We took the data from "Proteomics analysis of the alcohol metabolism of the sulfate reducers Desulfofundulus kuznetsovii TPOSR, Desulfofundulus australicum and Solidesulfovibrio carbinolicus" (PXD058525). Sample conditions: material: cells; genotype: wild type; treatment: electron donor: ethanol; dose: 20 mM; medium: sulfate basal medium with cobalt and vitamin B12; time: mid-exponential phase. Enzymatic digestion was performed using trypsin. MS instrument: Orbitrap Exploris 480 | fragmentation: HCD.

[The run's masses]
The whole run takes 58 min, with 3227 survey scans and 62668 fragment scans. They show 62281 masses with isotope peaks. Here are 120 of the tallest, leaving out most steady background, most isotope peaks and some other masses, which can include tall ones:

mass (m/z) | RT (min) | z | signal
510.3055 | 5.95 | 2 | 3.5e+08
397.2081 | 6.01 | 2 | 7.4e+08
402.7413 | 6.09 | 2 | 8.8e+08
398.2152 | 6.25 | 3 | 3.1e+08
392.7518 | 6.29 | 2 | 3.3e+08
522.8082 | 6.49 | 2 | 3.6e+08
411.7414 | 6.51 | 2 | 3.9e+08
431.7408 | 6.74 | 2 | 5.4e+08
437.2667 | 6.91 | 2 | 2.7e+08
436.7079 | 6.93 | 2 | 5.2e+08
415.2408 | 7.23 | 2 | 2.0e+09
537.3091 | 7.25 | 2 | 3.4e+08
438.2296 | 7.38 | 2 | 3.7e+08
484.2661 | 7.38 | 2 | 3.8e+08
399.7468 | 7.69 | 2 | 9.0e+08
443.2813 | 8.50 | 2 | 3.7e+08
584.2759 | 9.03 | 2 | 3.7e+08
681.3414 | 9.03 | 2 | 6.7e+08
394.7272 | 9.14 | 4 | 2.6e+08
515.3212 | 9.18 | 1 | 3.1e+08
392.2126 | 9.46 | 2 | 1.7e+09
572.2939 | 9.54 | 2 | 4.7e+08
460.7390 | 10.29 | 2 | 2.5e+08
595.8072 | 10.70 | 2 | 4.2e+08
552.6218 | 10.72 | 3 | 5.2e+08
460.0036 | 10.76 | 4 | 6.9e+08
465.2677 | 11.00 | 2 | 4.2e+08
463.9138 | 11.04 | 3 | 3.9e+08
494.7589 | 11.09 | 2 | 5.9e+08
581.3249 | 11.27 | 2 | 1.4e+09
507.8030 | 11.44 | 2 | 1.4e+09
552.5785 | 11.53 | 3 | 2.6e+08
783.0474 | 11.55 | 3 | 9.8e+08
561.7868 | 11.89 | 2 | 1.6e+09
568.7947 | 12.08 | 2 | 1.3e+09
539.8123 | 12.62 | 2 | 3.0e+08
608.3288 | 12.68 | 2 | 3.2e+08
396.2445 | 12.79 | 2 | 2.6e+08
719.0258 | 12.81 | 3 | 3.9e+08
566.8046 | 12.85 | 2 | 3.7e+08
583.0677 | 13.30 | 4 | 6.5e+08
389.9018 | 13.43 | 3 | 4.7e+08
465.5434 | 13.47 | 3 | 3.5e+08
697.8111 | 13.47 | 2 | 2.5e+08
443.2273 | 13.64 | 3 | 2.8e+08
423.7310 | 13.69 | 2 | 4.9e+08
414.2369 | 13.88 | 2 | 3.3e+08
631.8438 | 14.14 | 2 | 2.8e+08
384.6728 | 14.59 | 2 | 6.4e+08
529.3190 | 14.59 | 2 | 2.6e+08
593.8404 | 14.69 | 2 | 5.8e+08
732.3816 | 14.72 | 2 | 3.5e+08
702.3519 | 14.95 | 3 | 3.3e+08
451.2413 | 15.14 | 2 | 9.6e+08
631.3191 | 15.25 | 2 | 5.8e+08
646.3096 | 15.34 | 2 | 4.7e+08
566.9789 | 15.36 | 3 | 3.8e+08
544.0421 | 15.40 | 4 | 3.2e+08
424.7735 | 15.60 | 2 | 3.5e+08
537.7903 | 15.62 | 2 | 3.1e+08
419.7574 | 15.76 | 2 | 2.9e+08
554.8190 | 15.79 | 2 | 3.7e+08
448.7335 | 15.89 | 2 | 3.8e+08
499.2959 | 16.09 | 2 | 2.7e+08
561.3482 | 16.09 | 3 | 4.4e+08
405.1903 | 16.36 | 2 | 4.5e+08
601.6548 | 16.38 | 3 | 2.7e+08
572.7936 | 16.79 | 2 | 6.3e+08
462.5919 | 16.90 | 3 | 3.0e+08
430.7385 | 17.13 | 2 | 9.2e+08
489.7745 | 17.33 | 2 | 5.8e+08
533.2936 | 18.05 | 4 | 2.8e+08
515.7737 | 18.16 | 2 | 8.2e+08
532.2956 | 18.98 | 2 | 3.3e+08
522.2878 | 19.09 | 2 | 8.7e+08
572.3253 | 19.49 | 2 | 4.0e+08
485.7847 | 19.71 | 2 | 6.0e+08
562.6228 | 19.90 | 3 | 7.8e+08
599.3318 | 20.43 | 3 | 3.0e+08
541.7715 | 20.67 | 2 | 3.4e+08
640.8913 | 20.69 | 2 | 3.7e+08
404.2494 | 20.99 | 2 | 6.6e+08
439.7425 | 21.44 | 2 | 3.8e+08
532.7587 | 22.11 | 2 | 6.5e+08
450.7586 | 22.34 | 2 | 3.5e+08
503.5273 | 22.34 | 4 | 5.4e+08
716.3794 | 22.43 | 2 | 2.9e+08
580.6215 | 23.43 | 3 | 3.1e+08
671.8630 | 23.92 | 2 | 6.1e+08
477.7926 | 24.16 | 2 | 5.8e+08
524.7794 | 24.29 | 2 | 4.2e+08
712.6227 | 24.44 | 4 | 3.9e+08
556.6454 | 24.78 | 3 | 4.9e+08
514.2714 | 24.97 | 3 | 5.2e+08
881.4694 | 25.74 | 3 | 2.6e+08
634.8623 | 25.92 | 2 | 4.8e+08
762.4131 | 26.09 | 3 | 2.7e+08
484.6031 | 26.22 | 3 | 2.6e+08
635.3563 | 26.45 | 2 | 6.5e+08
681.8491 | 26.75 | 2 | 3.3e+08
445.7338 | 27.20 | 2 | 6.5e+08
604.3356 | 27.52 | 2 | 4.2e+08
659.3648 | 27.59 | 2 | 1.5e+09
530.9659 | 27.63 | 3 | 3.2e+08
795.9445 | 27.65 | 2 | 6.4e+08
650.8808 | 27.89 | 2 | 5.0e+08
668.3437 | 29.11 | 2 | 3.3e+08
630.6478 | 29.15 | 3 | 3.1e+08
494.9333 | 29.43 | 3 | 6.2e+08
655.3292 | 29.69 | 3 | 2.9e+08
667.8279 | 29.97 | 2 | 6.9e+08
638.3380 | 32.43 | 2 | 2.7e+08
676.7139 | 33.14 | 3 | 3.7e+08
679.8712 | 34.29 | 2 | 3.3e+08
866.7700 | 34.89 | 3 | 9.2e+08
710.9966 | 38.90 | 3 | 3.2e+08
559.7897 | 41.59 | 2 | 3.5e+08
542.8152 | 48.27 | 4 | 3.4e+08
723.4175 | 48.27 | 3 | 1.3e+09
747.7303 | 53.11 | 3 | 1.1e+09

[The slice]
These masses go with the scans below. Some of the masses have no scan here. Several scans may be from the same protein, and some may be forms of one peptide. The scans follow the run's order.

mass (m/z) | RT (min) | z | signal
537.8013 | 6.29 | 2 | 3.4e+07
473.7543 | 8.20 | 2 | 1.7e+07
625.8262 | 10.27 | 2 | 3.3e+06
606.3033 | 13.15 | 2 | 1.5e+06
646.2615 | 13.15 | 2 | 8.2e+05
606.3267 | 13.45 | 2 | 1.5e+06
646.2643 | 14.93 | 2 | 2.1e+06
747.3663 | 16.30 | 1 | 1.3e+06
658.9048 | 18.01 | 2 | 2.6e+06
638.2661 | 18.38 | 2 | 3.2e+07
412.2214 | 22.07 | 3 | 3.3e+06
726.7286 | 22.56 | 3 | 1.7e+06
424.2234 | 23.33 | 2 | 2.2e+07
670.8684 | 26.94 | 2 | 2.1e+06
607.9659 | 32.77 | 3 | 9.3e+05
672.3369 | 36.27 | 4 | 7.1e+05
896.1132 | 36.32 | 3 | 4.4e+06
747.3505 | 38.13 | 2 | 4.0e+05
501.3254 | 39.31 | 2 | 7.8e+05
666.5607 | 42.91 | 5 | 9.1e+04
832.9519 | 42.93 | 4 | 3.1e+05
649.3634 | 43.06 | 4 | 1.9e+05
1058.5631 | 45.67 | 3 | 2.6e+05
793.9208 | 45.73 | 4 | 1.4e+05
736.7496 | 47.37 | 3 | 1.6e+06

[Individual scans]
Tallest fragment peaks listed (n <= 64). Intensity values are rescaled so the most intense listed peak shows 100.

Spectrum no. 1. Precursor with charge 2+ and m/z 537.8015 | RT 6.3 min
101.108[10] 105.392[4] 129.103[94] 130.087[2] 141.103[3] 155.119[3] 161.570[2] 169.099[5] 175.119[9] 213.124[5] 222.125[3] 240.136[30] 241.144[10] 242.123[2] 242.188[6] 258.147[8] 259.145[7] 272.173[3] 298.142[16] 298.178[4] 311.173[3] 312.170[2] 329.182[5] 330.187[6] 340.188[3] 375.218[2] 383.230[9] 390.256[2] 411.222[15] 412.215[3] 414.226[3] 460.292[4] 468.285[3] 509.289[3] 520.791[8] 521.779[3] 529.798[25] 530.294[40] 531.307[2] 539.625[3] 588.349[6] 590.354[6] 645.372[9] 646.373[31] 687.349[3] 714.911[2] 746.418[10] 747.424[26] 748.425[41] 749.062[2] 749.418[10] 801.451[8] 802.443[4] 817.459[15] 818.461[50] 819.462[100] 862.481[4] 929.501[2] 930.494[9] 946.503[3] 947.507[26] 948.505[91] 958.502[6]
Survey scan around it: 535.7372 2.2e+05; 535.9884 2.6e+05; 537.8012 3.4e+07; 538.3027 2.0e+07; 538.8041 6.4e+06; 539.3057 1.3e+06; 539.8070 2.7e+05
Peak annotations:
| m/z | ion |
|---|---|
| 101.108 | a1+ |
| 175.119 | y1+ |
| 240.136 | b2-H2O+ |
| 258.147 | b2+ |
| 259.145 | y2-NH3+ |
| 311.173 | b3-H2O+ |
| 329.182 | b3+ |
| 412.215 | b4-H2O+ |
| 460.292 | y4+ |
| 588.349 | y6+ |
| 645.372 | y7+ |
| 746.418 | y8+ |
| 817.459 | y9+ |
| 946.503 | y10+ |
Candidates, best first:
  KEATGGAALTR [high]

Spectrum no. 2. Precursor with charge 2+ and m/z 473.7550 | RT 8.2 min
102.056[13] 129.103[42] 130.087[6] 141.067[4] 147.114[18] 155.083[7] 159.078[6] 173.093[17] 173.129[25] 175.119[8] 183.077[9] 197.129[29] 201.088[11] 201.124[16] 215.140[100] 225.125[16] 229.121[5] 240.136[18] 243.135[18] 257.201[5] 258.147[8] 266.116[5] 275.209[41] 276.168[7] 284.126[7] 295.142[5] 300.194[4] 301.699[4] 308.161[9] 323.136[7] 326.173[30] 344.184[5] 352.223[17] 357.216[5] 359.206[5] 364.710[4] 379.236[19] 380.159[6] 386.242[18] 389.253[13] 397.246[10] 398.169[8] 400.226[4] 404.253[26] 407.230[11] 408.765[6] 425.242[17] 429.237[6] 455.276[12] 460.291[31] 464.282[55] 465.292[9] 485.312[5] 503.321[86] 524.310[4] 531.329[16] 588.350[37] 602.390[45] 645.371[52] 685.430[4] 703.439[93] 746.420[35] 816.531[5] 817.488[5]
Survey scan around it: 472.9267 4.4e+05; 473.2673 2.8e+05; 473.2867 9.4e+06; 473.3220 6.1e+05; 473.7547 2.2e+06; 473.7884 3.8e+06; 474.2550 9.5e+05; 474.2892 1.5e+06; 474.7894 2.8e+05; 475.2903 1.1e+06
Against scan 1, this peptide measures about 128.09 Da lighter. Recurring here: that scan's y1+, y4+, y6+, y7+ and y8+. Shifted by that mass: that scan's b3+ to 201.088 (b2+ here).
Peak annotations:
| m/z | ion |
|---|---|
| 102.056 | a1+ |
| 173.093 | a2+ |
| 175.119 | y1+ |
| 183.077 | b2-H2O+ |
| 201.088 | b2+ |
| 276.168 | y2+ |
| 284.126 | b3-H2O+ |
| 357.216 | internal AALT |
| 364.710 | y8-H2O++ |
| 389.253 | y3+ |
| 398.169 | b5-H2O+ |
| 400.226 | y9-H2O++ |
| 460.291 | y4+ |
| 531.329 | y5+ |
| 588.350 | y6+ |
| 645.371 | y7+ |
| 746.420 | y8+ |
Candidates, best first:
  EATGGAALTR [very high]
Probably co-isolated: ELTVVEKK [z=2] - y1+ 147.114, b2+ 243.135, y2+ 275.209, b3+ 344.184, y3+ 404.253, y4+ 503.321, y5+ 602.390, y6+ 703.439

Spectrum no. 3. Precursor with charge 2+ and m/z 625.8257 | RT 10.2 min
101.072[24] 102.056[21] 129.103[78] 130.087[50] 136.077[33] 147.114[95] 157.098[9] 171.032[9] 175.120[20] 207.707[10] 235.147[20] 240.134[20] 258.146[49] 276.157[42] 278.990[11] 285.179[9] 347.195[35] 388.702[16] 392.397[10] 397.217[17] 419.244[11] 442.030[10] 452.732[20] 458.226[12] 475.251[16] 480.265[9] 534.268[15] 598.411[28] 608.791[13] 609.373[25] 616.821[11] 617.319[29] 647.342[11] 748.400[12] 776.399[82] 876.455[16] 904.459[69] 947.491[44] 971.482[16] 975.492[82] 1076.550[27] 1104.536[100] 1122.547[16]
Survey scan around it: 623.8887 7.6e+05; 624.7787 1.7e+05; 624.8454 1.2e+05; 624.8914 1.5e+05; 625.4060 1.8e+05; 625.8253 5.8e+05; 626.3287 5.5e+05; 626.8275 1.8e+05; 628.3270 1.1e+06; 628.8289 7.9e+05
Peak annotations:
| m/z | ion |
|---|---|
| 101.072 | Imm-Q |
| 102.056 | Imm-E |
| 129.103 | y1-H2O+ |
| 130.087 | y1-NH3+ |
| 136.077 | Imm-Y |
| 147.114 | y1+ |
| 235.147 | a2+ |
| 258.146 | y2-H2O+ |
| 276.157 | y2+ |
| 347.195 | y3+ |
| 388.702 | b6++ |
| 419.244 | b3+ |
| 452.732 | b7++ |
| 458.226 | y4-NH3+ |
| 475.251 | y4+ |
| 534.268 | b4+ |
| 616.821 | precursor-H2O++ |
| 617.319 | precursor-NH3++ |
| 748.400 | a6+ |
| 776.399 | b6+ |
| 876.455 | a7+ |
| 904.459 | b7+ |
| 971.482 | y8-NH3+ |
| 975.492 | b8+ |
| 1104.536 | b9+ |
Candidates, best first:
  YVRDLEQAEK [very high]

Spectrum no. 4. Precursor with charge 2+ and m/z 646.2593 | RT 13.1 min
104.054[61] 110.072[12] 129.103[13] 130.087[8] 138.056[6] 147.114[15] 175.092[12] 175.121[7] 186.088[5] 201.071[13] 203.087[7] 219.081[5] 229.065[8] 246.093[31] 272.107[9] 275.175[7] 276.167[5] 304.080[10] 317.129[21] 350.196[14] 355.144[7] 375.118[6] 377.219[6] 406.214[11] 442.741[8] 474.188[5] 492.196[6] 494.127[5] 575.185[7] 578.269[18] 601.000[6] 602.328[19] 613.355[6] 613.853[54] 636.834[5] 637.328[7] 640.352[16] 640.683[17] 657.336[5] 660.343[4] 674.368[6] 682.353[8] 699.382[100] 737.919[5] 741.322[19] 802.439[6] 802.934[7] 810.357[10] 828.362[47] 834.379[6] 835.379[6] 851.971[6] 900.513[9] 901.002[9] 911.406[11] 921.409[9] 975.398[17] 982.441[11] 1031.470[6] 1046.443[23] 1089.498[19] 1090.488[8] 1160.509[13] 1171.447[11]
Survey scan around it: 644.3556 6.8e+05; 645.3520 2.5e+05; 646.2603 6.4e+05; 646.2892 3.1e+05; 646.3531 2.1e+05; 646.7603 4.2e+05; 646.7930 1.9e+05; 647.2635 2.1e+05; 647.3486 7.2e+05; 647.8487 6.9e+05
Peak annotations:
| m/z | ion |
|---|---|
| 104.054 | Imm-M |
| 129.103 | y1-H2O+ |
| 130.087 | y1-NH3+ |
| 147.114 | y1+ |
| 229.065 | b2-NH3+ |
| 246.093 | b2+ |
| 275.175 | y2+ |
| 317.129 | b3+ |
| 406.214 | y3+ |
| 578.269 | y5+ |
| 741.322 | y6+ |
| 810.357 | y7-H2O+ |
| 828.362 | y7+ |
| 911.406 | y8-CH4SO+ |
| 975.398 | y8+ |
| 982.441 | y9-CH4SO+ |
| 1046.443 | y9+ |
Candidates, best first:
  MNAM(+15.99)SYGDMQK [high]

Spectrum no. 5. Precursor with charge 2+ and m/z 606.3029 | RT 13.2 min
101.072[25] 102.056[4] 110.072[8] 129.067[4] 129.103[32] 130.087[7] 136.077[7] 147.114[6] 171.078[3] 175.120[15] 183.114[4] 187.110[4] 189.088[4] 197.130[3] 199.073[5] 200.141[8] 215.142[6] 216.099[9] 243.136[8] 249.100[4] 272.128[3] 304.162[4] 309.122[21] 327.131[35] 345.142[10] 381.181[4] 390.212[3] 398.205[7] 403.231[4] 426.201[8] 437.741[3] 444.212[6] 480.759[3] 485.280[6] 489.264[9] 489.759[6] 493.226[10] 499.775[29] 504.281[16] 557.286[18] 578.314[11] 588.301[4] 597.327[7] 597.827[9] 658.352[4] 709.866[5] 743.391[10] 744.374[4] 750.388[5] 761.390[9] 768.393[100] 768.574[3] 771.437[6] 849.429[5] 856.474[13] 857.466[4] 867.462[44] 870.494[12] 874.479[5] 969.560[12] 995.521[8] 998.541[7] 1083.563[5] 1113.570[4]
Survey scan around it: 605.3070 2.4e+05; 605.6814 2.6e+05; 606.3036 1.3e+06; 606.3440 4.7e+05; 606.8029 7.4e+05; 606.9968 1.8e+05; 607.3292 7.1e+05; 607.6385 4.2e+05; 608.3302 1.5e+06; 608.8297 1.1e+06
Peak annotations:
| m/z | ion |
|---|---|
| 101.072 | Imm-Q |
| 102.056 | a1+ |
| 136.077 | Imm-Y |
| 175.120 | y1+ |
| 189.088 | a2+ |
| 199.073 | b2-H2O+ |
| 216.099 | internal SQ |
| 304.162 | y2+ |
| 327.131 | b3-H2O+ |
| 345.142 | b3+ |
| 403.231 | y3+ |
| 426.201 | b4-H2O+ |
| 444.212 | b4+ |
| 489.264 | y8-H2O++ |
| 504.281 | y4+ |
| 588.301 | y5-NH3+ |
| 750.388 | y6-H2O+ |
| 768.393 | y6+ |
| 867.462 | y7+ |
| 995.521 | y8+ |
Candidates, best first:
  ESQVYTTVER [very high]

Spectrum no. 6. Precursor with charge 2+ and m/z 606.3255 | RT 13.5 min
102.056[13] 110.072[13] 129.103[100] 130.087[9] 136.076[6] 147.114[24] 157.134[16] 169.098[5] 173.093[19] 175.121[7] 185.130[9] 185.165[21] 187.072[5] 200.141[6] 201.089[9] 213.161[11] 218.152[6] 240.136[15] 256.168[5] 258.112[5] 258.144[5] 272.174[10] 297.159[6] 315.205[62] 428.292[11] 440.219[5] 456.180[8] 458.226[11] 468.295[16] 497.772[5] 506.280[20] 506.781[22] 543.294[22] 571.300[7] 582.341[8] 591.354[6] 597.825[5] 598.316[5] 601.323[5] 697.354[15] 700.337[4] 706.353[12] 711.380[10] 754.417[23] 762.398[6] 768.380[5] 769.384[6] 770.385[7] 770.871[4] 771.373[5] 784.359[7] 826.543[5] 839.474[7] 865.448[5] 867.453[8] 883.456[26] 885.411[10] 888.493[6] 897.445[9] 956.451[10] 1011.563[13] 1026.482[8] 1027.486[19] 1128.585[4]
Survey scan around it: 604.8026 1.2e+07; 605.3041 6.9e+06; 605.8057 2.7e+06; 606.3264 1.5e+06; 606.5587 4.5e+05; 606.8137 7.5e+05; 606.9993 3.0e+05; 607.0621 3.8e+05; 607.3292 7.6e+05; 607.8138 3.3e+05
Peak annotations:
| m/z | ion |
|---|---|
| 102.056 | Imm-E |
| 129.103 | y1-H2O+ |
| 130.087 | y1-NH3+ |
| 136.076 | Imm-Y |
| 147.114 | y1+ |
| 173.093 | a2+ |
| 200.141 | y2-H2O+ |
| 201.089 | b2+ |
| 218.152 | y2+ |
| 315.205 | y3+ |
| 428.292 | y4+ |
| 440.219 | b4-H2O+ |
| 456.180 | internal EYY |
| 458.226 | b4+ |
| 497.772 | y8-NH3++ |
| 506.280 | y8++ |
| 506.781 | y8++ 13C |
| 591.354 | y5+ |
| 754.417 | y6+ |
| 784.359 | b6+ |
| 865.448 | y7-H2O+ |
| 883.456 | y7+ |
| 897.445 | b7+ |
| 1011.563 | y8+ |
Candidates, best first:
  AEKEYYLPAK [very high]
Probably co-isolated: IVIKQDDAEGEEQEKENPVPR [z=4] - y1+ 175.121, b2+ 213.161, y2+ 272.174, y4+ 468.295, y5+ 582.341, y6+ 711.380, y7+ 839.474

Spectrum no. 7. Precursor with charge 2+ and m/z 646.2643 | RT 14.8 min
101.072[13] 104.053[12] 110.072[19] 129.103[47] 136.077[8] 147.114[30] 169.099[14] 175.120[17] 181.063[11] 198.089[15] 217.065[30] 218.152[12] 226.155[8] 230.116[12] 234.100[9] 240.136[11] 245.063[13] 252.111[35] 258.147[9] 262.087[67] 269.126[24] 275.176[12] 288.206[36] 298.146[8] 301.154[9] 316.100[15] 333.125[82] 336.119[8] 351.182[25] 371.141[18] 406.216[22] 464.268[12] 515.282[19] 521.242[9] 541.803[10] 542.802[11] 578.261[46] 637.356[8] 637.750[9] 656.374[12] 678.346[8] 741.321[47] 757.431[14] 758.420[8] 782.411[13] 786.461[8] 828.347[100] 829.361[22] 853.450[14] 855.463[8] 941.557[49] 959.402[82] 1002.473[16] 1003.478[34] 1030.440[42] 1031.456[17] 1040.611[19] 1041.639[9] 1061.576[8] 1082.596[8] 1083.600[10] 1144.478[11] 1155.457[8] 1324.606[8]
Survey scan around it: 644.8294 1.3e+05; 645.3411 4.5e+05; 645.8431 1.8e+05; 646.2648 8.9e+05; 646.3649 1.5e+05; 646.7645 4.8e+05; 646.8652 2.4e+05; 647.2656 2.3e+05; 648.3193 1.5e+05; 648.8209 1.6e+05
Same precursor as scan 4, but 2 min later. A modification may sit on another residue here, which would move the fragments between the two sites. Shared peaks include that scan's y1+, y2+, y3+, y5+, y6+ and y7+.
Peak annotations:
| m/z | ion |
|---|---|
| 101.072 | Imm-Q |
| 104.053 | Imm-M |
| 129.103 | y1-H2O+ |
| 136.077 | Imm-Y |
| 147.114 | y1+ |
| 198.089 | b2-CH4SO+ |
| 245.063 | b2-NH3+ |
| 258.147 | y2-NH3+ |
| 262.087 | b2+ |
| 269.126 | b3-CH4SO+ |
| 275.176 | y2+ |
| 316.100 | b3-NH3+ |
| 333.125 | b3+ |
| 336.119 | internal YGD |
| 406.216 | y3+ |
| 521.242 | y4+ |
| 578.261 | y5+ |
| 637.750 | precursor-NH3++ |
| 741.321 | y6+ |
| 828.347 | y7+ |
| 959.402 | y8+ |
| 1030.440 | y9+ |
| 1144.478 | y10+ |
Candidates, best first:
  M(+15.99)NAMSYGDMQK [very high]
Probably co-isolated: GGHVLATPAEAIR [z=2] - y1+ 175.120, b3+ 252.111, y2+ 288.206, b4+ 351.182, y6+ 656.374, y10+ 1040.611

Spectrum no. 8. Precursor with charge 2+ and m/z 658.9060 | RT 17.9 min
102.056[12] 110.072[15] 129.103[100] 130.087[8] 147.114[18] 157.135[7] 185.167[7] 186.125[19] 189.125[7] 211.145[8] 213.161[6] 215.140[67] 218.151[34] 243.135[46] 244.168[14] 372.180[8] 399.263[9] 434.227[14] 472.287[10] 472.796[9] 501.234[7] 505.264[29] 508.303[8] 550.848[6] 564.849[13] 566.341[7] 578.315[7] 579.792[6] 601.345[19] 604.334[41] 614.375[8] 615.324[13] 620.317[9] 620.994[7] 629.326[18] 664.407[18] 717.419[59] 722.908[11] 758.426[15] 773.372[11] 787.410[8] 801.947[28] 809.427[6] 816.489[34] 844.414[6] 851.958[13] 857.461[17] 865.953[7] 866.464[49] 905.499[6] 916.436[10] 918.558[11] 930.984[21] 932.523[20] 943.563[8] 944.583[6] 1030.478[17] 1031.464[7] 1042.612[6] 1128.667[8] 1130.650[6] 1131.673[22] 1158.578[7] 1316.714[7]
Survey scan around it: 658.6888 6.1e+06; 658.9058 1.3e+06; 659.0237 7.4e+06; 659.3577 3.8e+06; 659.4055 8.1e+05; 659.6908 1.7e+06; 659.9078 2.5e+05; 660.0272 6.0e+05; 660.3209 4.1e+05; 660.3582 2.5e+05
Peak annotations:
| m/z | ion |
|---|---|
| 102.056 | Imm-E |
| 186.125 | b2+ |
| 189.125 | y2+ |
| 399.263 | y4+ |
| 508.303 | b10++ |
| 564.849 | b11++ |
| 566.341 | y11++ |
| 614.375 | b12++ |
| 664.407 | y7+ |
| 918.558 | b9+ |
| 1128.667 | b11+ |
| 1131.673 | y11+ |
Candidates, best first:
  GKPEKLPPAPLVA [moderate]
Probably co-isolated: LEESAKDAGEKVIVASEAK [z=3] - y1+ 147.114, y2+ 218.151, b2+ 243.135, b3+ 372.180, y4+ 434.227, y5+ 505.264, y6+ 604.334, y7+ 717.419, b7+ 773.372, y8+ 816.489, b8+ 844.414, y9+ 944.583, b10+ 1030.478, y11+ 1130.650, b11+ 1158.578, y13+ 1316.714

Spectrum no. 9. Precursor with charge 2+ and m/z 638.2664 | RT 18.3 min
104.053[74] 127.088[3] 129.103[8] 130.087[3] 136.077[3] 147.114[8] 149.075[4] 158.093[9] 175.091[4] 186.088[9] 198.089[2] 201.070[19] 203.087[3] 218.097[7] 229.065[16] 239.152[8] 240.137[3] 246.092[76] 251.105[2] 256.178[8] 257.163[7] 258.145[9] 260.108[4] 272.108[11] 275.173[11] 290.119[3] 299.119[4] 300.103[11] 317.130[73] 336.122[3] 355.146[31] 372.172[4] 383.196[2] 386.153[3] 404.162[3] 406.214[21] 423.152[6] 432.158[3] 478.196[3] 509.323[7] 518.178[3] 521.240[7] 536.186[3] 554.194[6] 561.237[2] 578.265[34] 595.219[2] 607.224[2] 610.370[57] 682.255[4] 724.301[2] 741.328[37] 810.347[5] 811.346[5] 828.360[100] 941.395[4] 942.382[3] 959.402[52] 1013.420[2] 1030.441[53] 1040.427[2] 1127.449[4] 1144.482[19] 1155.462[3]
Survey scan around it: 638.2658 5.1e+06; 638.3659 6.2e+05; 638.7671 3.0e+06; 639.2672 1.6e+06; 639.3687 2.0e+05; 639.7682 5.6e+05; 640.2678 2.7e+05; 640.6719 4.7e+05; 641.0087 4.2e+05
Against scan 4, this peptide measures about 15.99 Da lighter. Shared peaks include that scan's b2+, b3+, y1+, y2+, y3+, y5+, y6+ and y7+. Moved by the same mass: that scan's y8+ to 959.402, y9+ to 1030.441.
Peak annotations:
| m/z | ion |
|---|---|
| 104.053 | Imm-M |
| 129.103 | y1-H2O+ |
| 130.087 | y1-NH3+ |
| 136.077 | Imm-Y |
| 147.114 | y1+ |
| 158.093 | internal NA-CO |
| 175.091 | internal AM-CO |
| 186.088 | internal NA |
| 203.087 | internal AM |
| 218.097 | a2+ |
| 229.065 | b2-NH3+ |
| 246.092 | b2+ |
| 251.105 | internal SY |
| 257.163 | y2-H2O+ |
| 258.145 | y2-NH3+ |
| 260.108 | internal MQ |
| 272.108 | internal AMS-H2O |
| 275.173 | y2+ |
| 290.119 | internal AMS |
| 299.119 | b3-H2O+ |
| 300.103 | b3-NH3+ |
| 317.130 | b3+ |
| 336.122 | internal YGD |
| 404.162 | internal NAMS |
| 406.214 | y3+ |
| 423.152 | internal SYGD |
| 432.158 | internal GDMQ |
| 518.178 | b5-NH3+ |
| 521.240 | y4+ |
| 561.237 | y5-NH3+ |
| 578.265 | y5+ |
| 724.301 | y6-NH3+ |
| 741.328 | y6+ |
| 810.347 | y7-H2O+ |
| 811.346 | y7-H2O+ 13C |
| 828.360 | y7+ |
| 941.395 | y8-H2O+ |
| 942.382 | y8-NH3+ |
| 959.402 | y8+ |
| 1013.420 | y9-NH3+ |
| 1030.441 | y9+ |
| 1127.449 | y10-NH3+ |
| 1144.482 | y10+ |
Candidates, best first:
  MNAMSYGDMQK [very high]

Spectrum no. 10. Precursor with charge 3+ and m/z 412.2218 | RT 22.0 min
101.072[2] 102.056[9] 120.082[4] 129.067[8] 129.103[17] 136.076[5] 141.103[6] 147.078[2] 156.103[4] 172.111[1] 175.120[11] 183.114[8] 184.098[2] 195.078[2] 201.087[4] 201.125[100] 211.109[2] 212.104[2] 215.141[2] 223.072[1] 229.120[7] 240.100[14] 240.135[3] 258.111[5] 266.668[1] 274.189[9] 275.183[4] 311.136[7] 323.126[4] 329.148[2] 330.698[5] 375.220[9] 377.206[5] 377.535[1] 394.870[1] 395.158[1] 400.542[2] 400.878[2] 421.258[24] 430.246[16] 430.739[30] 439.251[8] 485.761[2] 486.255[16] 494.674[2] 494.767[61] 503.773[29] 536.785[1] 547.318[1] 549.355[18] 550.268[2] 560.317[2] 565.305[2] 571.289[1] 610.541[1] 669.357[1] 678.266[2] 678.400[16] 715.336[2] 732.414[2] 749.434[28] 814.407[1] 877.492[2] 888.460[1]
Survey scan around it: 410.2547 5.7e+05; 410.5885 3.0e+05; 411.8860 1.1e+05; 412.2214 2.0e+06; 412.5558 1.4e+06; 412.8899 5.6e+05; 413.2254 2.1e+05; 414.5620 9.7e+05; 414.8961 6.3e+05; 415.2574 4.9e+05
Peak annotations:
| m/z | ion |
|---|---|
| 101.072 | Imm-Q |
| 102.056 | Imm-E |
| 120.082 | Imm-F |
| 175.120 | y1+ |
| 201.087 | internal AE |
| 201.125 | a2+ |
| 211.109 | b2-H2O+ |
| 229.120 | b2+ |
| 240.100 | internal EQ-H2O |
| 258.111 | internal EQ |
| 266.668 | y4-NH3++ |
| 274.189 | y2+ |
| 275.183 | y4++ |
| 311.136 | internal EQA-H2O |
| 329.148 | internal EQA |
| 330.698 | y5-H2O++ |
| 375.220 | y6++ |
| 421.258 | y3+ |
| 430.246 | y7-H2O++ |
| 430.739 | y7-NH3++ |
| 439.251 | y7++ |
| 494.767 | y8-H2O++ |
| 503.773 | y8++ |
| 549.355 | y4+ |
| 560.317 | y9++ |
| 678.400 | y5+ |
| 732.414 | y6-NH3+ |
| 749.434 | y6+ |
| 814.407 | b7+ |
| 877.492 | y7+ |
Candidates, best first:
  DLEQAEKFVR [very high]

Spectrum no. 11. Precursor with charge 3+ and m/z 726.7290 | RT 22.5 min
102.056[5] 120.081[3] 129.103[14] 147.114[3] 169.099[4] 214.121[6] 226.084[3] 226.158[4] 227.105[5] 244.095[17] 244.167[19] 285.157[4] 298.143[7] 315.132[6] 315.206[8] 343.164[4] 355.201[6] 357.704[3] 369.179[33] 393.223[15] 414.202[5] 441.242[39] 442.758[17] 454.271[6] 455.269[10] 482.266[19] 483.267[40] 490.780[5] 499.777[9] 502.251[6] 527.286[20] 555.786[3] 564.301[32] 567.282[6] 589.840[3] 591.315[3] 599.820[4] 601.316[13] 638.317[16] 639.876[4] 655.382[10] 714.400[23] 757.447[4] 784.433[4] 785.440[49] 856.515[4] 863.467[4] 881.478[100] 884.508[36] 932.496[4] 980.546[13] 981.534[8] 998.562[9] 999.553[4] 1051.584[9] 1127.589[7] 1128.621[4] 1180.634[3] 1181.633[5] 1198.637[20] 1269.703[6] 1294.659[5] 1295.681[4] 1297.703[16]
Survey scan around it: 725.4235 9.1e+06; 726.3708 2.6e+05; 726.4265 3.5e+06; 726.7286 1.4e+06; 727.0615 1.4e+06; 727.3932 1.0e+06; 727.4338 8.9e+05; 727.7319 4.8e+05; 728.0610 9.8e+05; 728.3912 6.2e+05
Peak annotations:
| m/z | ion |
|---|---|
| 102.056 | Imm-E |
| 120.081 | b2-NH3++ |
| 129.103 | y1-H2O+ |
| 147.114 | y1+ |
| 169.099 | internal AP |
| 214.121 | internal VN |
| 226.084 | internal NE-H2O |
| 226.158 | y2-H2O+ |
| 227.105 | internal PE |
| 244.095 | internal NE |
| 244.167 | y2+ |
| 285.157 | internal AVN |
| 315.132 | internal NEA |
| 315.206 | y3+ |
| 343.164 | internal VNE |
| 355.201 | internal PEK |
| 357.704 | b6++ |
| 393.223 | b7++ |
| 414.202 | internal AVNE |
| 441.242 | y8++ |
| 442.758 | b8++ |
| 454.271 | internal VPEK |
| 482.266 | y9-NH3++ |
| 490.780 | y9++ |
| 499.777 | b9++ |
| 502.251 | b4+ |
| 527.286 | y5+ |
| 555.786 | b10-NH3++ |
| 564.301 | b10++ |
| 567.282 | internal PEKPD |
| 599.820 | b11++ |
| 601.316 | b5+ |
| 638.317 | internal PEKPDA |
| 655.382 | y6+ |
| 714.400 | b6+ |
| 757.447 | a7+ |
| 785.440 | b7+ |
| 856.515 | a8+ |
| 863.467 | y8-H2O+ |
| 881.478 | y8+ |
| 884.508 | b8+ |
| 932.496 | b17++ |
| 980.546 | y9+ |
| 981.534 | b9-NH3+ |
| 1051.584 | y10+ |
| 1127.589 | b10+ |
| 1180.634 | y11+ |
| 1198.637 | b11+ |
| 1269.703 | a12+ |
| 1297.703 | b12+ |
Candidates, best first:
  RVMDVLAVNEAVPEKPDAPK [very high]

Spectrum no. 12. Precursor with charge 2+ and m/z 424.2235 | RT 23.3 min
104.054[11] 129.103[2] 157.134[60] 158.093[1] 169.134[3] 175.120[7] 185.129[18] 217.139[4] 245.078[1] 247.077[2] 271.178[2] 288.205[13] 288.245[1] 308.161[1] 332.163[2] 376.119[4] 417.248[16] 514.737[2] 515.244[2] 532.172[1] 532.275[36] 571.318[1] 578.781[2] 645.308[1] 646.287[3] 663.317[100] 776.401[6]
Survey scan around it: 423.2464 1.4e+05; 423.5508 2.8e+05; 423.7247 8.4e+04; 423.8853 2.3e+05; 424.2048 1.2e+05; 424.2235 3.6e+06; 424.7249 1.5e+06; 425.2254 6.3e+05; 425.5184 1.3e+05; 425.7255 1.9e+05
Peak annotations:
| m/z | ion |
|---|---|
| 104.054 | Imm-M |
| 157.134 | a2+ |
| 158.093 | y1-NH3+ |
| 175.120 | y1+ |
| 185.129 | b2+ |
| 245.078 | internal DE |
| 247.077 | internal MD |
| 271.178 | y2-NH3+ |
| 288.205 | y2+ |
| 332.163 | y5++ |
| 376.119 | internal MDE |
| 417.248 | y3+ |
| 515.244 | y4-NH3+ |
| 532.275 | y4+ |
| 645.308 | y5-H2O+ |
| 646.287 | y5-NH3+ |
| 663.317 | y5+ |
| 776.401 | y6+ |
Candidates, best first:
  ALMDELR [very high]

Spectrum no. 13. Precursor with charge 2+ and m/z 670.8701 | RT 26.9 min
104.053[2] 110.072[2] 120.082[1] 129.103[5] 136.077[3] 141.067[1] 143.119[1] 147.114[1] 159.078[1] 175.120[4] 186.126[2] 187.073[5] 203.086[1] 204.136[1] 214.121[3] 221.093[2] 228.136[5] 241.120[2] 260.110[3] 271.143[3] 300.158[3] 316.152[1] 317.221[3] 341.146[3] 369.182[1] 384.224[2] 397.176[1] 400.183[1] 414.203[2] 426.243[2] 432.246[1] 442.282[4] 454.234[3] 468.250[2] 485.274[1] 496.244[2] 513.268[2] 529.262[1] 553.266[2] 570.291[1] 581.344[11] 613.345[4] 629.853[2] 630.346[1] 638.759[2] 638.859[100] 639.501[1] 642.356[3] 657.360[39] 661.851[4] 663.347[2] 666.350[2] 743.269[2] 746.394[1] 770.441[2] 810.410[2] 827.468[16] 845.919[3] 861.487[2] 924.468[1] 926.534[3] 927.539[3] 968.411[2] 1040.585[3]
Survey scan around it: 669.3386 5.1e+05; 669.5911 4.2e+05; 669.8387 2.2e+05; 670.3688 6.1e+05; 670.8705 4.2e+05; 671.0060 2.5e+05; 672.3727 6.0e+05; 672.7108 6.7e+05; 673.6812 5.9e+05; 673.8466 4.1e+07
Peak annotations:
| m/z | ion |
|---|---|
| 129.103 | y1-H2O+ |
| 147.114 | y1+ |
| 159.078 | a2+ |
| 186.126 | y2-H2O+ |
| 187.073 | b2+ |
| 204.136 | y2+ |
| 271.143 | internal NVG |
| 300.158 | b3+ |
| 317.221 | y3+ |
| 341.146 | internal PGAD |
| 384.224 | internal INVG |
| 397.176 | b4-NH3+ |
| 414.203 | b4+ |
| 432.246 | y4+ |
| 454.234 | internal PGADI |
| 485.274 | y5-H2O+ |
| 496.244 | b5-NH3+ |
| 513.268 | b5+ |
| 553.266 | b6-NH3+ |
| 570.291 | b6+ |
| 657.360 | y7+ |
| 661.851 | precursor-NH3++ |
| 666.350 | b7-NH3+ |
| 770.441 | y8+ |
| 827.468 | y9+ |
| 926.534 | y10+ |
| 927.539 | y10+ 13C |
| 1040.585 | y11+ |
Candidates, best first:
  GEINVGIPGADIGK picked at isotope +1 [very high]

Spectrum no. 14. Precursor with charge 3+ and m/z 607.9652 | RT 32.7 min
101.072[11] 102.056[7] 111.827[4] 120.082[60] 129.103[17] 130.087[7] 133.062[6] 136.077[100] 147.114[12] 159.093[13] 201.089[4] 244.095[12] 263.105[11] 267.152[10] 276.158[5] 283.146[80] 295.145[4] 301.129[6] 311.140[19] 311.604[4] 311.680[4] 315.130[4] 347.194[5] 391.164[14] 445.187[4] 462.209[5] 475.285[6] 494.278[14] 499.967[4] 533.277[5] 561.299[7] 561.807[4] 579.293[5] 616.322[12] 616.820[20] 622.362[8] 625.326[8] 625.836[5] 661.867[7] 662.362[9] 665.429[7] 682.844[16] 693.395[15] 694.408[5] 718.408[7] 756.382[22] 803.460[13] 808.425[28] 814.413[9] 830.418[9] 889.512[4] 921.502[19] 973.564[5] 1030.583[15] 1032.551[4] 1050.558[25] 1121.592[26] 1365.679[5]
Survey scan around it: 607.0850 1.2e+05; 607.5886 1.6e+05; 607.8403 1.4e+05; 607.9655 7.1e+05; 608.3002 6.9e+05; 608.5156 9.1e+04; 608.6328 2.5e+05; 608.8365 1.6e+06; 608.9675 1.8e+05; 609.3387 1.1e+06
Peak annotations:
| m/z | ion |
|---|---|
| 101.072 | Imm-Q |
| 102.056 | Imm-E |
| 120.082 | Imm-F |
| 129.103 | y1-H2O+ |
| 130.087 | y1-NH3+ |
| 136.077 | Imm-Y |
| 147.114 | y1+ |
| 201.089 | internal AE |
| 244.095 | internal DQ |
| 263.105 | internal FD |
| 267.152 | internal FF-CO |
| 276.158 | y2+ |
| 283.146 | a2+ |
| 295.145 | internal FF |
| 311.140 | b2+ |
| 311.680 | y5++ |
| 315.130 | internal DQA |
| 347.194 | y3+ |
| 391.164 | internal FDQ |
| 475.285 | y4+ |
| 561.299 | y10++ |
| 616.322 | y11-H2O++ |
| 616.820 | y11-NH3++ |
| 622.362 | y5+ |
| 625.326 | y11++ |
| 682.844 | y12++ |
| 693.395 | y6+ |
| 756.382 | y13++ |
| 808.425 | y7+ |
| 921.502 | y8+ |
| 1032.551 | y9-H2O+ |
| 1050.558 | y9+ |
| 1121.592 | y10+ |
Candidates, best first:
  YFFDQAELDAFKAEK [very high]
Probably co-isolated: WGGITVEDVIK [z=2] - b3+ 301.129, y7+ 803.460, y9+ 973.564, y10+ 1030.583

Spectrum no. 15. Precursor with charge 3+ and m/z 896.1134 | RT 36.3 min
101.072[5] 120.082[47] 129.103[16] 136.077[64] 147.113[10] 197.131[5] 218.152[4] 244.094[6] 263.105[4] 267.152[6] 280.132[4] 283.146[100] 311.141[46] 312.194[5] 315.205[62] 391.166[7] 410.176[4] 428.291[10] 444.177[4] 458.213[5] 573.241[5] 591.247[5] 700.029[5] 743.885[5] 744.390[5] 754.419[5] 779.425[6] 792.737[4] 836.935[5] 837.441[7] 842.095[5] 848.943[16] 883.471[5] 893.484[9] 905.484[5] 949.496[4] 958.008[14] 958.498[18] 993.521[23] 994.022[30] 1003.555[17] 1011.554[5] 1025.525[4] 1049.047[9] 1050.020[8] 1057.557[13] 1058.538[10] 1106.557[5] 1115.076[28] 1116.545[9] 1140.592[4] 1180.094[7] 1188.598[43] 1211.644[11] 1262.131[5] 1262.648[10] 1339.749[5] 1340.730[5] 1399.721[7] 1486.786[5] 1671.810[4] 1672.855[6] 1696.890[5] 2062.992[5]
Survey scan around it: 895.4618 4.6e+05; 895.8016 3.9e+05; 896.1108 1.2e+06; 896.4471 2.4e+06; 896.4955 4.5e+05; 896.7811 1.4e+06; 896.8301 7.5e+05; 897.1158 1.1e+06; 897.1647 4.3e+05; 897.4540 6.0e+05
Compared with scan 14, this peptide measures about 864.44 Da heavier. Shared peaks include that scan's b2+ and y1+. Moved by the same mass: scan 14's y2+ to 1140.592 (y9+ here), y3+ to 1211.644 (y10+ here), y4+ to 1339.749 (y11+ here), y5+ to 1486.786 (y12+ here), y7+ to 1672.855 (y14+ here).
Peak annotations:
| m/z | ion |
|---|---|
| 101.072 | Imm-Q |
| 120.082 | Imm-F |
| 129.103 | y1-H2O+ |
| 136.077 | Imm-Y |
| 147.113 | y1+ |
| 218.152 | y2+ |
| 244.094 | internal DQ |
| 263.105 | internal FD |
| 283.146 | a2+ |
| 311.141 | b2+ |
| 315.205 | y3+ |
| 391.166 | internal FDQ |
| 410.176 | internal FFD |
| 428.291 | y4+ |
| 444.177 | internal DQAE |
| 458.213 | b3+ |
| 573.241 | b4+ |
| 754.419 | y6+ |
| 779.425 | y13++ |
| 792.737 | y20+++ |
| 836.935 | y14++ |
| 837.441 | y14++ 13C |
| 883.471 | y7+ |
| 893.484 | y15++ |
| 949.496 | y16-NH3++ |
| 958.008 | y16++ |
| 993.521 | y17++ |
| 994.022 | y17++ 13C |
| 1011.554 | y8+ |
| 1049.047 | y18-NH3++ |
| 1057.557 | y18++ |
| 1106.557 | y19-NH3++ |
| 1115.076 | y19++ |
| 1140.592 | y9+ |
| 1180.094 | y20-NH3++ |
| 1188.598 | y20++ |
| 1211.644 | y10+ |
| 1262.131 | y21++ |
| 1339.749 | y11+ |
| 1486.786 | y12+ |
| 1672.855 | y14+ |
Candidates, best first:
  YFFDQAELDAFKAEKEYYLPAK [very high]

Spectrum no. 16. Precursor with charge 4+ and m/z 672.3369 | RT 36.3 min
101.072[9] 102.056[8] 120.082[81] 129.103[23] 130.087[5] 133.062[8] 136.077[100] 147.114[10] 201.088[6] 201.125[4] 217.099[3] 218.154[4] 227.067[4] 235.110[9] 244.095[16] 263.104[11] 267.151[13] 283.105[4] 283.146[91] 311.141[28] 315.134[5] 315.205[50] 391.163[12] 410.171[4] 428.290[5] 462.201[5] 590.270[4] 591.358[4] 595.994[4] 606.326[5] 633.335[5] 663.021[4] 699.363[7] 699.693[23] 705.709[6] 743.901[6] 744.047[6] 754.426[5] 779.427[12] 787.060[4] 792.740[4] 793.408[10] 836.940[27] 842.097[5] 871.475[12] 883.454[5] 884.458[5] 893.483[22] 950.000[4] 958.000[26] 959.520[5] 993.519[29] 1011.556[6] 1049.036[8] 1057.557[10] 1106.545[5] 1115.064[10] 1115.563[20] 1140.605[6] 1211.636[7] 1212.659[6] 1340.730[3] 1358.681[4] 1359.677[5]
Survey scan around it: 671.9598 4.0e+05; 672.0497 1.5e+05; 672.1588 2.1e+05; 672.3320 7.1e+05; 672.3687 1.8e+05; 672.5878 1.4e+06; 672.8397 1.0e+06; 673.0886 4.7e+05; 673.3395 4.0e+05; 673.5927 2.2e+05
Same neutral mass as scan 15, in a different charge state and at about the same time. Shared peaks include scan 15's y13++, y14++, y15++, y16++, y17++, y18++, y19++ and y20+++.
Peak annotations:
| m/z | ion |
|---|---|
| 101.072 | Imm-Q |
| 102.056 | Imm-E |
| 120.082 | Imm-F |
| 129.103 | y1-H2O+ |
| 130.087 | y1-NH3+ |
| 136.077 | Imm-Y |
| 147.114 | y1+ |
| 201.088 | internal AE |
| 201.125 | y2-NH3+ |
| 218.154 | y2+ |
| 235.110 | internal FD-CO |
| 244.095 | internal DQ |
| 263.104 | internal FD |
| 283.146 | a2+ |
| 311.141 | b2+ |
| 315.134 | internal DQA |
| 315.205 | y3+ |
| 391.163 | internal FDQ |
| 428.290 | y4+ |
| 462.201 | internal FDQA |
| 591.358 | y5+ |
| 595.994 | y15+++ |
| 606.326 | y10++ |
| 743.901 | y12++ |
| 754.426 | y6+ |
| 779.427 | y13++ |
| 792.740 | y20+++ |
| 836.940 | y14++ |
| 883.454 | y7+ |
| 884.458 | y15-H2O++ |
| 893.483 | y15++ |
| 958.000 | y16++ |
| 993.519 | y17++ |
| 1011.556 | y8+ |
| 1049.036 | y18-NH3++ |
| 1057.557 | y18++ |
| 1106.545 | y19-NH3++ |
| 1115.064 | y19++ |
| 1115.563 | y19++ 13C |
| 1140.605 | y9+ |
| 1211.636 | y10+ |
Candidates, best first:
  YFFDQAELDAFKAEKEYYLPAK [very high]

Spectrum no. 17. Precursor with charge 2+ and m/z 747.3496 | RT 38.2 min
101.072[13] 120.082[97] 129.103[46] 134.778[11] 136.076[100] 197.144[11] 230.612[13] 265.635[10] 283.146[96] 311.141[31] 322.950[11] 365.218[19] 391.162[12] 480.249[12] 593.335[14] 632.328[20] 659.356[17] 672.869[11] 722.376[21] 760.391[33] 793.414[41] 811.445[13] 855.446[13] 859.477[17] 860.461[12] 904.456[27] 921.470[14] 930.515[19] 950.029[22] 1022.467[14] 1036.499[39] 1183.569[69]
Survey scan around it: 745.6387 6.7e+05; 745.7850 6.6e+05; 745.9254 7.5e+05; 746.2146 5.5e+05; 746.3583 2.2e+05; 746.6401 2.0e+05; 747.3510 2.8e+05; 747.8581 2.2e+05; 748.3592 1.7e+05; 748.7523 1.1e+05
Relative to scan 14, this peptide measures about 328.19 Da lighter. Shared peaks include that scan's b2+. Shifted by that mass: scan 14's y9+ to 722.376 (y6+ here), y10+ to 793.414 (y7+ here).
Peak annotations:
| m/z | ion |
|---|---|
| 101.072 | Imm-Q |
| 120.082 | Imm-F |
| 129.103 | y1-H2O+ |
| 136.076 | Imm-Y |
| 283.146 | a2+ |
| 311.141 | b2+ |
| 365.218 | y3+ |
| 391.162 | internal FDQ |
| 480.249 | y4+ |
| 593.335 | y5+ |
| 722.376 | y6+ |
| 793.414 | y7+ |
| 904.456 | y8-NH3+ |
| 921.470 | y8+ |
| 1036.499 | y9+ |
| 1183.569 | y10+ |
Candidates, best first:
  YFFDQAELDAFK [high]

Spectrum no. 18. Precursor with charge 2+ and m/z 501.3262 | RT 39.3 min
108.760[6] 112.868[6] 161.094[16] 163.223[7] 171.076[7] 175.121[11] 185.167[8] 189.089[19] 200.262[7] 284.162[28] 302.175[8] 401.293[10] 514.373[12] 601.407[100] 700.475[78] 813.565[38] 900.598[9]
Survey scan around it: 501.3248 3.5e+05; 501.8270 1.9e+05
Peak annotations:
| m/z | ion |
|---|---|
| 161.094 | a2+ |
| 171.076 | b2-H2O+ |
| 175.121 | y1+ |
| 189.089 | b2+ |
| 284.162 | b3-H2O+ |
| 302.175 | b3+ |
| 401.293 | y3+ |
| 514.373 | y4+ |
| 601.407 | y5+ |
| 700.475 | y6+ |
| 813.565 | y7+ |
| 900.598 | y8+ |
Candidates, best first:
  TSLVSLLLR [very high]

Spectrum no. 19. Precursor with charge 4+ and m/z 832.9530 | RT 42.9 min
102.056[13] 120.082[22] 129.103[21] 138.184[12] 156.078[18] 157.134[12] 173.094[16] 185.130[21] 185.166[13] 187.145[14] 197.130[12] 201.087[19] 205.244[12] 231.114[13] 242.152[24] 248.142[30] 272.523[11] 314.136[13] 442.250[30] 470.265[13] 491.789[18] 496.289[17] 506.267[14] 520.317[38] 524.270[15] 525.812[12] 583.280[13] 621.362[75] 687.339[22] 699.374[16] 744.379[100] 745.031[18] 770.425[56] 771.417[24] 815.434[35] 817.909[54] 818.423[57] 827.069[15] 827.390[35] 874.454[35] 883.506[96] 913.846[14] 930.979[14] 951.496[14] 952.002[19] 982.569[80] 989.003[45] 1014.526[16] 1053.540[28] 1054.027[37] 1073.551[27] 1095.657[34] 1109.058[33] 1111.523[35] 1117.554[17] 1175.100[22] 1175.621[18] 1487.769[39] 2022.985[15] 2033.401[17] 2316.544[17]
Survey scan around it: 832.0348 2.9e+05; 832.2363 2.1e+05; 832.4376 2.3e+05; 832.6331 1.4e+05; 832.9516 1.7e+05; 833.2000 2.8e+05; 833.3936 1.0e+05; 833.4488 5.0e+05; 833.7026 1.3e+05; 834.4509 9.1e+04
Peak annotations:
| m/z | ion |
|---|---|
| 102.056 | Imm-E |
| 120.082 | Imm-F |
| 157.134 | internal IA-CO |
| 185.130 | internal IA |
| 242.152 | internal LQ |
| 442.250 | b8++ |
| 470.265 | internal VLQE |
| 491.789 | b9++ |
| 506.267 | y4-NH3+ |
| 687.339 | y12-NH3++ |
| 699.374 | b6+ |
| 744.379 | y13++ |
| 770.425 | b7+ |
| 817.909 | y14++ |
| 874.454 | y15++ |
| 883.506 | b8+ |
| 982.569 | b9+ |
| 989.003 | y17++ |
| 1053.540 | y18++ |
| 1073.551 | y9+ |
| 1095.657 | b10+ |
| 1109.058 | y19-NH3++ |
| 1117.554 | y19++ |
| 1487.769 | y13+ |
Candidates, best first:
  SLRDNIAIVLQETQLFPMSVHDNIAYGKR [high]

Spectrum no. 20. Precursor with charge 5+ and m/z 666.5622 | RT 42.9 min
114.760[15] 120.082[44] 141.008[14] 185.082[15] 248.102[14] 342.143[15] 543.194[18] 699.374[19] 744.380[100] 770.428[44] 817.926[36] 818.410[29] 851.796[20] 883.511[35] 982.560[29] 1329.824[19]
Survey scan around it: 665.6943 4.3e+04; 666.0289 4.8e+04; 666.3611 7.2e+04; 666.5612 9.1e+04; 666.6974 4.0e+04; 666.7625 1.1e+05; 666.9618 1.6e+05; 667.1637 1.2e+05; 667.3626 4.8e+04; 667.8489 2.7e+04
The same neutral mass as scan 19, at another charge and at about the same time. Recurring here: scan 19's b6+, b7+, b8+, b9+, y13++ and y14++.
Peak annotations:
| m/z | ion |
|---|---|
| 120.082 | Imm-F |
| 699.374 | b6+ |
| 744.380 | y13++ |
| 770.428 | b7+ |
| 817.926 | y14++ |
| 883.511 | b8+ |
| 982.560 | b9+ |
Candidates, best first:
  SLRDNIAIVLQETQLFPMSVHDNIAYGKR [low]

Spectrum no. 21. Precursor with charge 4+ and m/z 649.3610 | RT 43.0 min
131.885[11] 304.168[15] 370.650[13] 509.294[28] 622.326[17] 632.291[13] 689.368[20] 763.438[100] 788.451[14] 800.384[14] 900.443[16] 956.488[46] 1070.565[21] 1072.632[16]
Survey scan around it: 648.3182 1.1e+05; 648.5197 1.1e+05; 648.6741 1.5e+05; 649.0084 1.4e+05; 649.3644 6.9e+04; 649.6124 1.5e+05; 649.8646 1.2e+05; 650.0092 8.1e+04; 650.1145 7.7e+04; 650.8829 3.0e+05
Peak annotations:
| m/z | ion |
|---|---|
| 509.294 | y15+++ |
| 763.438 | y15++ |
| 788.451 | y7+ |
| 800.384 | b7+ |
| 956.488 | b9+ |
| 1072.632 | y10+ |
Candidates, best first:
  TERGEINVGIPGADIGKVVAQLMAR [high]

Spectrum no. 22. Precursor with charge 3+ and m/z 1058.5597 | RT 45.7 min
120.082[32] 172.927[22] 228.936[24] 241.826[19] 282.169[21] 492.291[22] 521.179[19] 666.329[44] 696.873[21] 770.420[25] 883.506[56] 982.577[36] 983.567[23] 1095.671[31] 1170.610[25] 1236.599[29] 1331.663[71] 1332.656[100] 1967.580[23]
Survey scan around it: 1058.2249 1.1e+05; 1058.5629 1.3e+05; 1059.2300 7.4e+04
Peak annotations:
| m/z | ion |
|---|---|
| 120.082 | Imm-F |
| 666.329 | y12++ |
| 770.420 | b7+ |
| 883.506 | b8+ |
| 982.577 | b9+ |
| 1095.671 | b10+ |
| 1331.663 | y12+ |
| 1332.656 | y12+ 13C |
Candidates, best first:
  SLRDNIAIVLQETQLFPMSVHDNIAYGK picked at isotope +1 [low]

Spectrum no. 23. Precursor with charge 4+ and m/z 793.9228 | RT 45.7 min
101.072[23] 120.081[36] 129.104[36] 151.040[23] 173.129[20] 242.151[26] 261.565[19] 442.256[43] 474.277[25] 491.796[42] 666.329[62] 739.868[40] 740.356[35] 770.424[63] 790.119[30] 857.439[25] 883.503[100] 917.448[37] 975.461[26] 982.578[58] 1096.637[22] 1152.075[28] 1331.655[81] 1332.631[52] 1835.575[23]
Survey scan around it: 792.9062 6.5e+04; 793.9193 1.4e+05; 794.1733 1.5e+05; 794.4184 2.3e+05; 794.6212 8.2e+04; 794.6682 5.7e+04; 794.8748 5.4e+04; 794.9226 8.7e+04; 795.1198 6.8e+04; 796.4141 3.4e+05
Compared with scan 19, the neutral mass is about 156.12 Da lighter. The peaks in common include that scan's b7+, b8+, b8++, b9+ and b9++. Shifted by that mass, divided by the ion's charge: scan 19's y9+ to 917.448 (y8+ here), y13+ to 1331.655 (y12+ here), y13++ to 666.329 (y12++ here), y18++ to 975.461 (y17++ here).
Peak annotations:
| m/z | ion |
|---|---|
| 101.072 | Imm-Q |
| 120.081 | Imm-F |
| 129.104 | y1-H2O+ |
| 173.129 | a2+ |
| 242.151 | internal LQ |
| 442.256 | b8++ |
| 491.796 | b9++ |
| 666.329 | y12++ |
| 739.868 | y13++ |
| 770.424 | b7+ |
| 883.503 | b8+ |
| 917.448 | y8+ |
| 975.461 | y17++ |
| 982.578 | b9+ |
| 1331.655 | y12+ |
Candidates, best first:
  SLRDNIAIVLQETQLFPMSVHDNIAYGK [high]

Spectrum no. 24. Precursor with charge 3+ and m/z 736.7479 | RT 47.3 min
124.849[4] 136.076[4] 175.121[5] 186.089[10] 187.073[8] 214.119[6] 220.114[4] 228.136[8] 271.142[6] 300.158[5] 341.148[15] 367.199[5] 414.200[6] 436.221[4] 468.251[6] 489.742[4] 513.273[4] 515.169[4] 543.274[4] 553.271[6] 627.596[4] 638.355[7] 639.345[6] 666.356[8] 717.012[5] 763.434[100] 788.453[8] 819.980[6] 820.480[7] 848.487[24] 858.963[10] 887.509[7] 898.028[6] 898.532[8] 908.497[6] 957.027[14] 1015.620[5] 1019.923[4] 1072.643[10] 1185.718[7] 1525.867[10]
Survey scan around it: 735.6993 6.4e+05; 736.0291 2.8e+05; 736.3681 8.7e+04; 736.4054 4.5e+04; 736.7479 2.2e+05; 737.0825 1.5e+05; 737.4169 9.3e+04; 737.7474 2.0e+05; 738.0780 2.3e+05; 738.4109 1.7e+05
Relative to scan 21, this peptide measures about 386.19 Da lighter. Shared peaks include scan 21's y7+, y10+ and y15++. Shifted by that mass: scan 21's b7+ to 414.200 (b4+ here).
Peak annotations:
| m/z | ion |
|---|---|
| 175.121 | y1+ |
| 187.073 | b2+ |
| 214.119 | internal NV |
| 228.136 | internal IN |
| 271.142 | internal NVG |
| 300.158 | b3+ |
| 341.148 | internal PGAD |
| 414.200 | b4+ |
| 513.273 | b5+ |
| 553.271 | b6-NH3+ |
| 666.356 | b7-NH3+ |
| 763.434 | y15++ |
| 788.453 | y7+ |
| 819.980 | y16++ |
| 820.480 | y16++ 13C |
| 848.487 | y17++ |
| 887.509 | y8+ |
| 898.028 | y18++ |
| 898.532 | y18++ 13C |
| 908.497 | b10+ |
| 1015.620 | y9+ |
| 1072.643 | y10+ |
| 1185.718 | y11+ |
| 1525.867 | y15+ |
Candidates, best first:
  GEINVGIPGADIGKVVAQLMAR [very high]

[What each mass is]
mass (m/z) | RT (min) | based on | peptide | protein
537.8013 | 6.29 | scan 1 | KEATGGAALTR | DUF169 domain-containing protein (A0A4P6HJ04)
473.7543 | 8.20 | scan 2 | EATGGAALTR | DUF169 domain-containing protein (A0A4P6HJ04)
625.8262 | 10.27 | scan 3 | YVRDLEQAEK | DUF169 domain-containing protein (A0A4P6HJ04)
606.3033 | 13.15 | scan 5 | ESQVYTTVER | ABC transporter ATP-binding protein (A0A4V0YR30)
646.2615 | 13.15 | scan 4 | MNAM(+15.99)SYGDMQK | DUF169 domain-containing protein (A0A4P6HJ04)
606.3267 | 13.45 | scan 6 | AEKEYYLPAK | DUF169 domain-containing protein (A0A4P6HJ04)
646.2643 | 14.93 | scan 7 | M(+15.99)NAMSYGDMQK | DUF169 domain-containing protein (A0A4P6HJ04)
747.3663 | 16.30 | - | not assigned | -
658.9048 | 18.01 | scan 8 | GKPEKLPPAPLVA (uncertain) | ABC transporter ATP-binding protein (A0A4V0YR30), if the peptide is right
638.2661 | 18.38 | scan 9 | MNAMSYGDMQK | DUF169 domain-containing protein (A0A4P6HJ04)
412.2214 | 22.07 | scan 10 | DLEQAEKFVR | DUF169 domain-containing protein (A0A4P6HJ04)
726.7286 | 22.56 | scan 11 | RVMDVLAVNEAVPEKPDAPK | ABC transporter ATP-binding protein (A0A4V0YR30)
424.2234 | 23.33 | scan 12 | ALMDELR | DUF169 domain-containing protein (A0A4P6HJ04)
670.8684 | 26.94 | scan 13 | GEINVGIPGADIGK picked at isotope +1 | DUF169 domain-containing protein (A0A4P6HJ04)
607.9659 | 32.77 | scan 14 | YFFDQAELDAFKAEK | DUF169 domain-containing protein (A0A4P6HJ04)
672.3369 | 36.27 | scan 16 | YFFDQAELDAFKAEKEYYLPAK | DUF169 domain-containing protein (A0A4P6HJ04)
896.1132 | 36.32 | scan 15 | YFFDQAELDAFKAEKEYYLPAK | DUF169 domain-containing protein (A0A4P6HJ04)
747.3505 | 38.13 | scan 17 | YFFDQAELDAFK | DUF169 domain-containing protein (A0A4P6HJ04)
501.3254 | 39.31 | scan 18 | TSLVSLLLR | ABC transporter ATP-binding protein (A0A4V0YR30)
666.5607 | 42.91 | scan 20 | SLRDNIAIVLQETQLFPMSVHDNIAYGKR (uncertain) | ABC transporter ATP-binding protein (A0A4V0YR30), if the peptide is right
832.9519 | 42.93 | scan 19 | SLRDNIAIVLQETQLFPMSVHDNIAYGKR | ABC transporter ATP-binding protein (A0A4V0YR30)
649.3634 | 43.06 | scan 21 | TERGEINVGIPGADIGKVVAQLMAR | DUF169 domain-containing protein (A0A4P6HJ04)
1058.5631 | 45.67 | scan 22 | SLRDNIAIVLQETQLFPMSVHDNIAYGK picked at isotope +1 (uncertain) | ABC transporter ATP-binding protein (A0A4V0YR30), if the peptide is right
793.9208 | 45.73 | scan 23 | SLRDNIAIVLQETQLFPMSVHDNIAYGK | ABC transporter ATP-binding protein (A0A4V0YR30)
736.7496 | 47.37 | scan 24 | GEINVGIPGADIGKVVAQLMAR | DUF169 domain-containing protein (A0A4P6HJ04)

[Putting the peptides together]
- Scans 1, 2, 3, 4, 6, 7, 9, 10, 12, 13, 14, 15, 16, 17, 21 and 24: 13 peptides of DUF169 domain-containing protein (C3Y92_03800, A0A4P6HJ04, Solidesulfovibrio carbinolicus). These scans cover residues 1-18, 28-49, 99-111 and 201-236 of its 266 residues.
- Scans 5, 11, 18, 19 and 23: 5 peptides of ABC transporter ATP-binding protein (C3Y92_14525, A0A4V0YR30, Solidesulfovibrio carbinolicus). These scans cover residues 206-215, 323-342, 390-398 and 421-449 of its 601 residues. Scans 8, 20 and 22 may belong here too.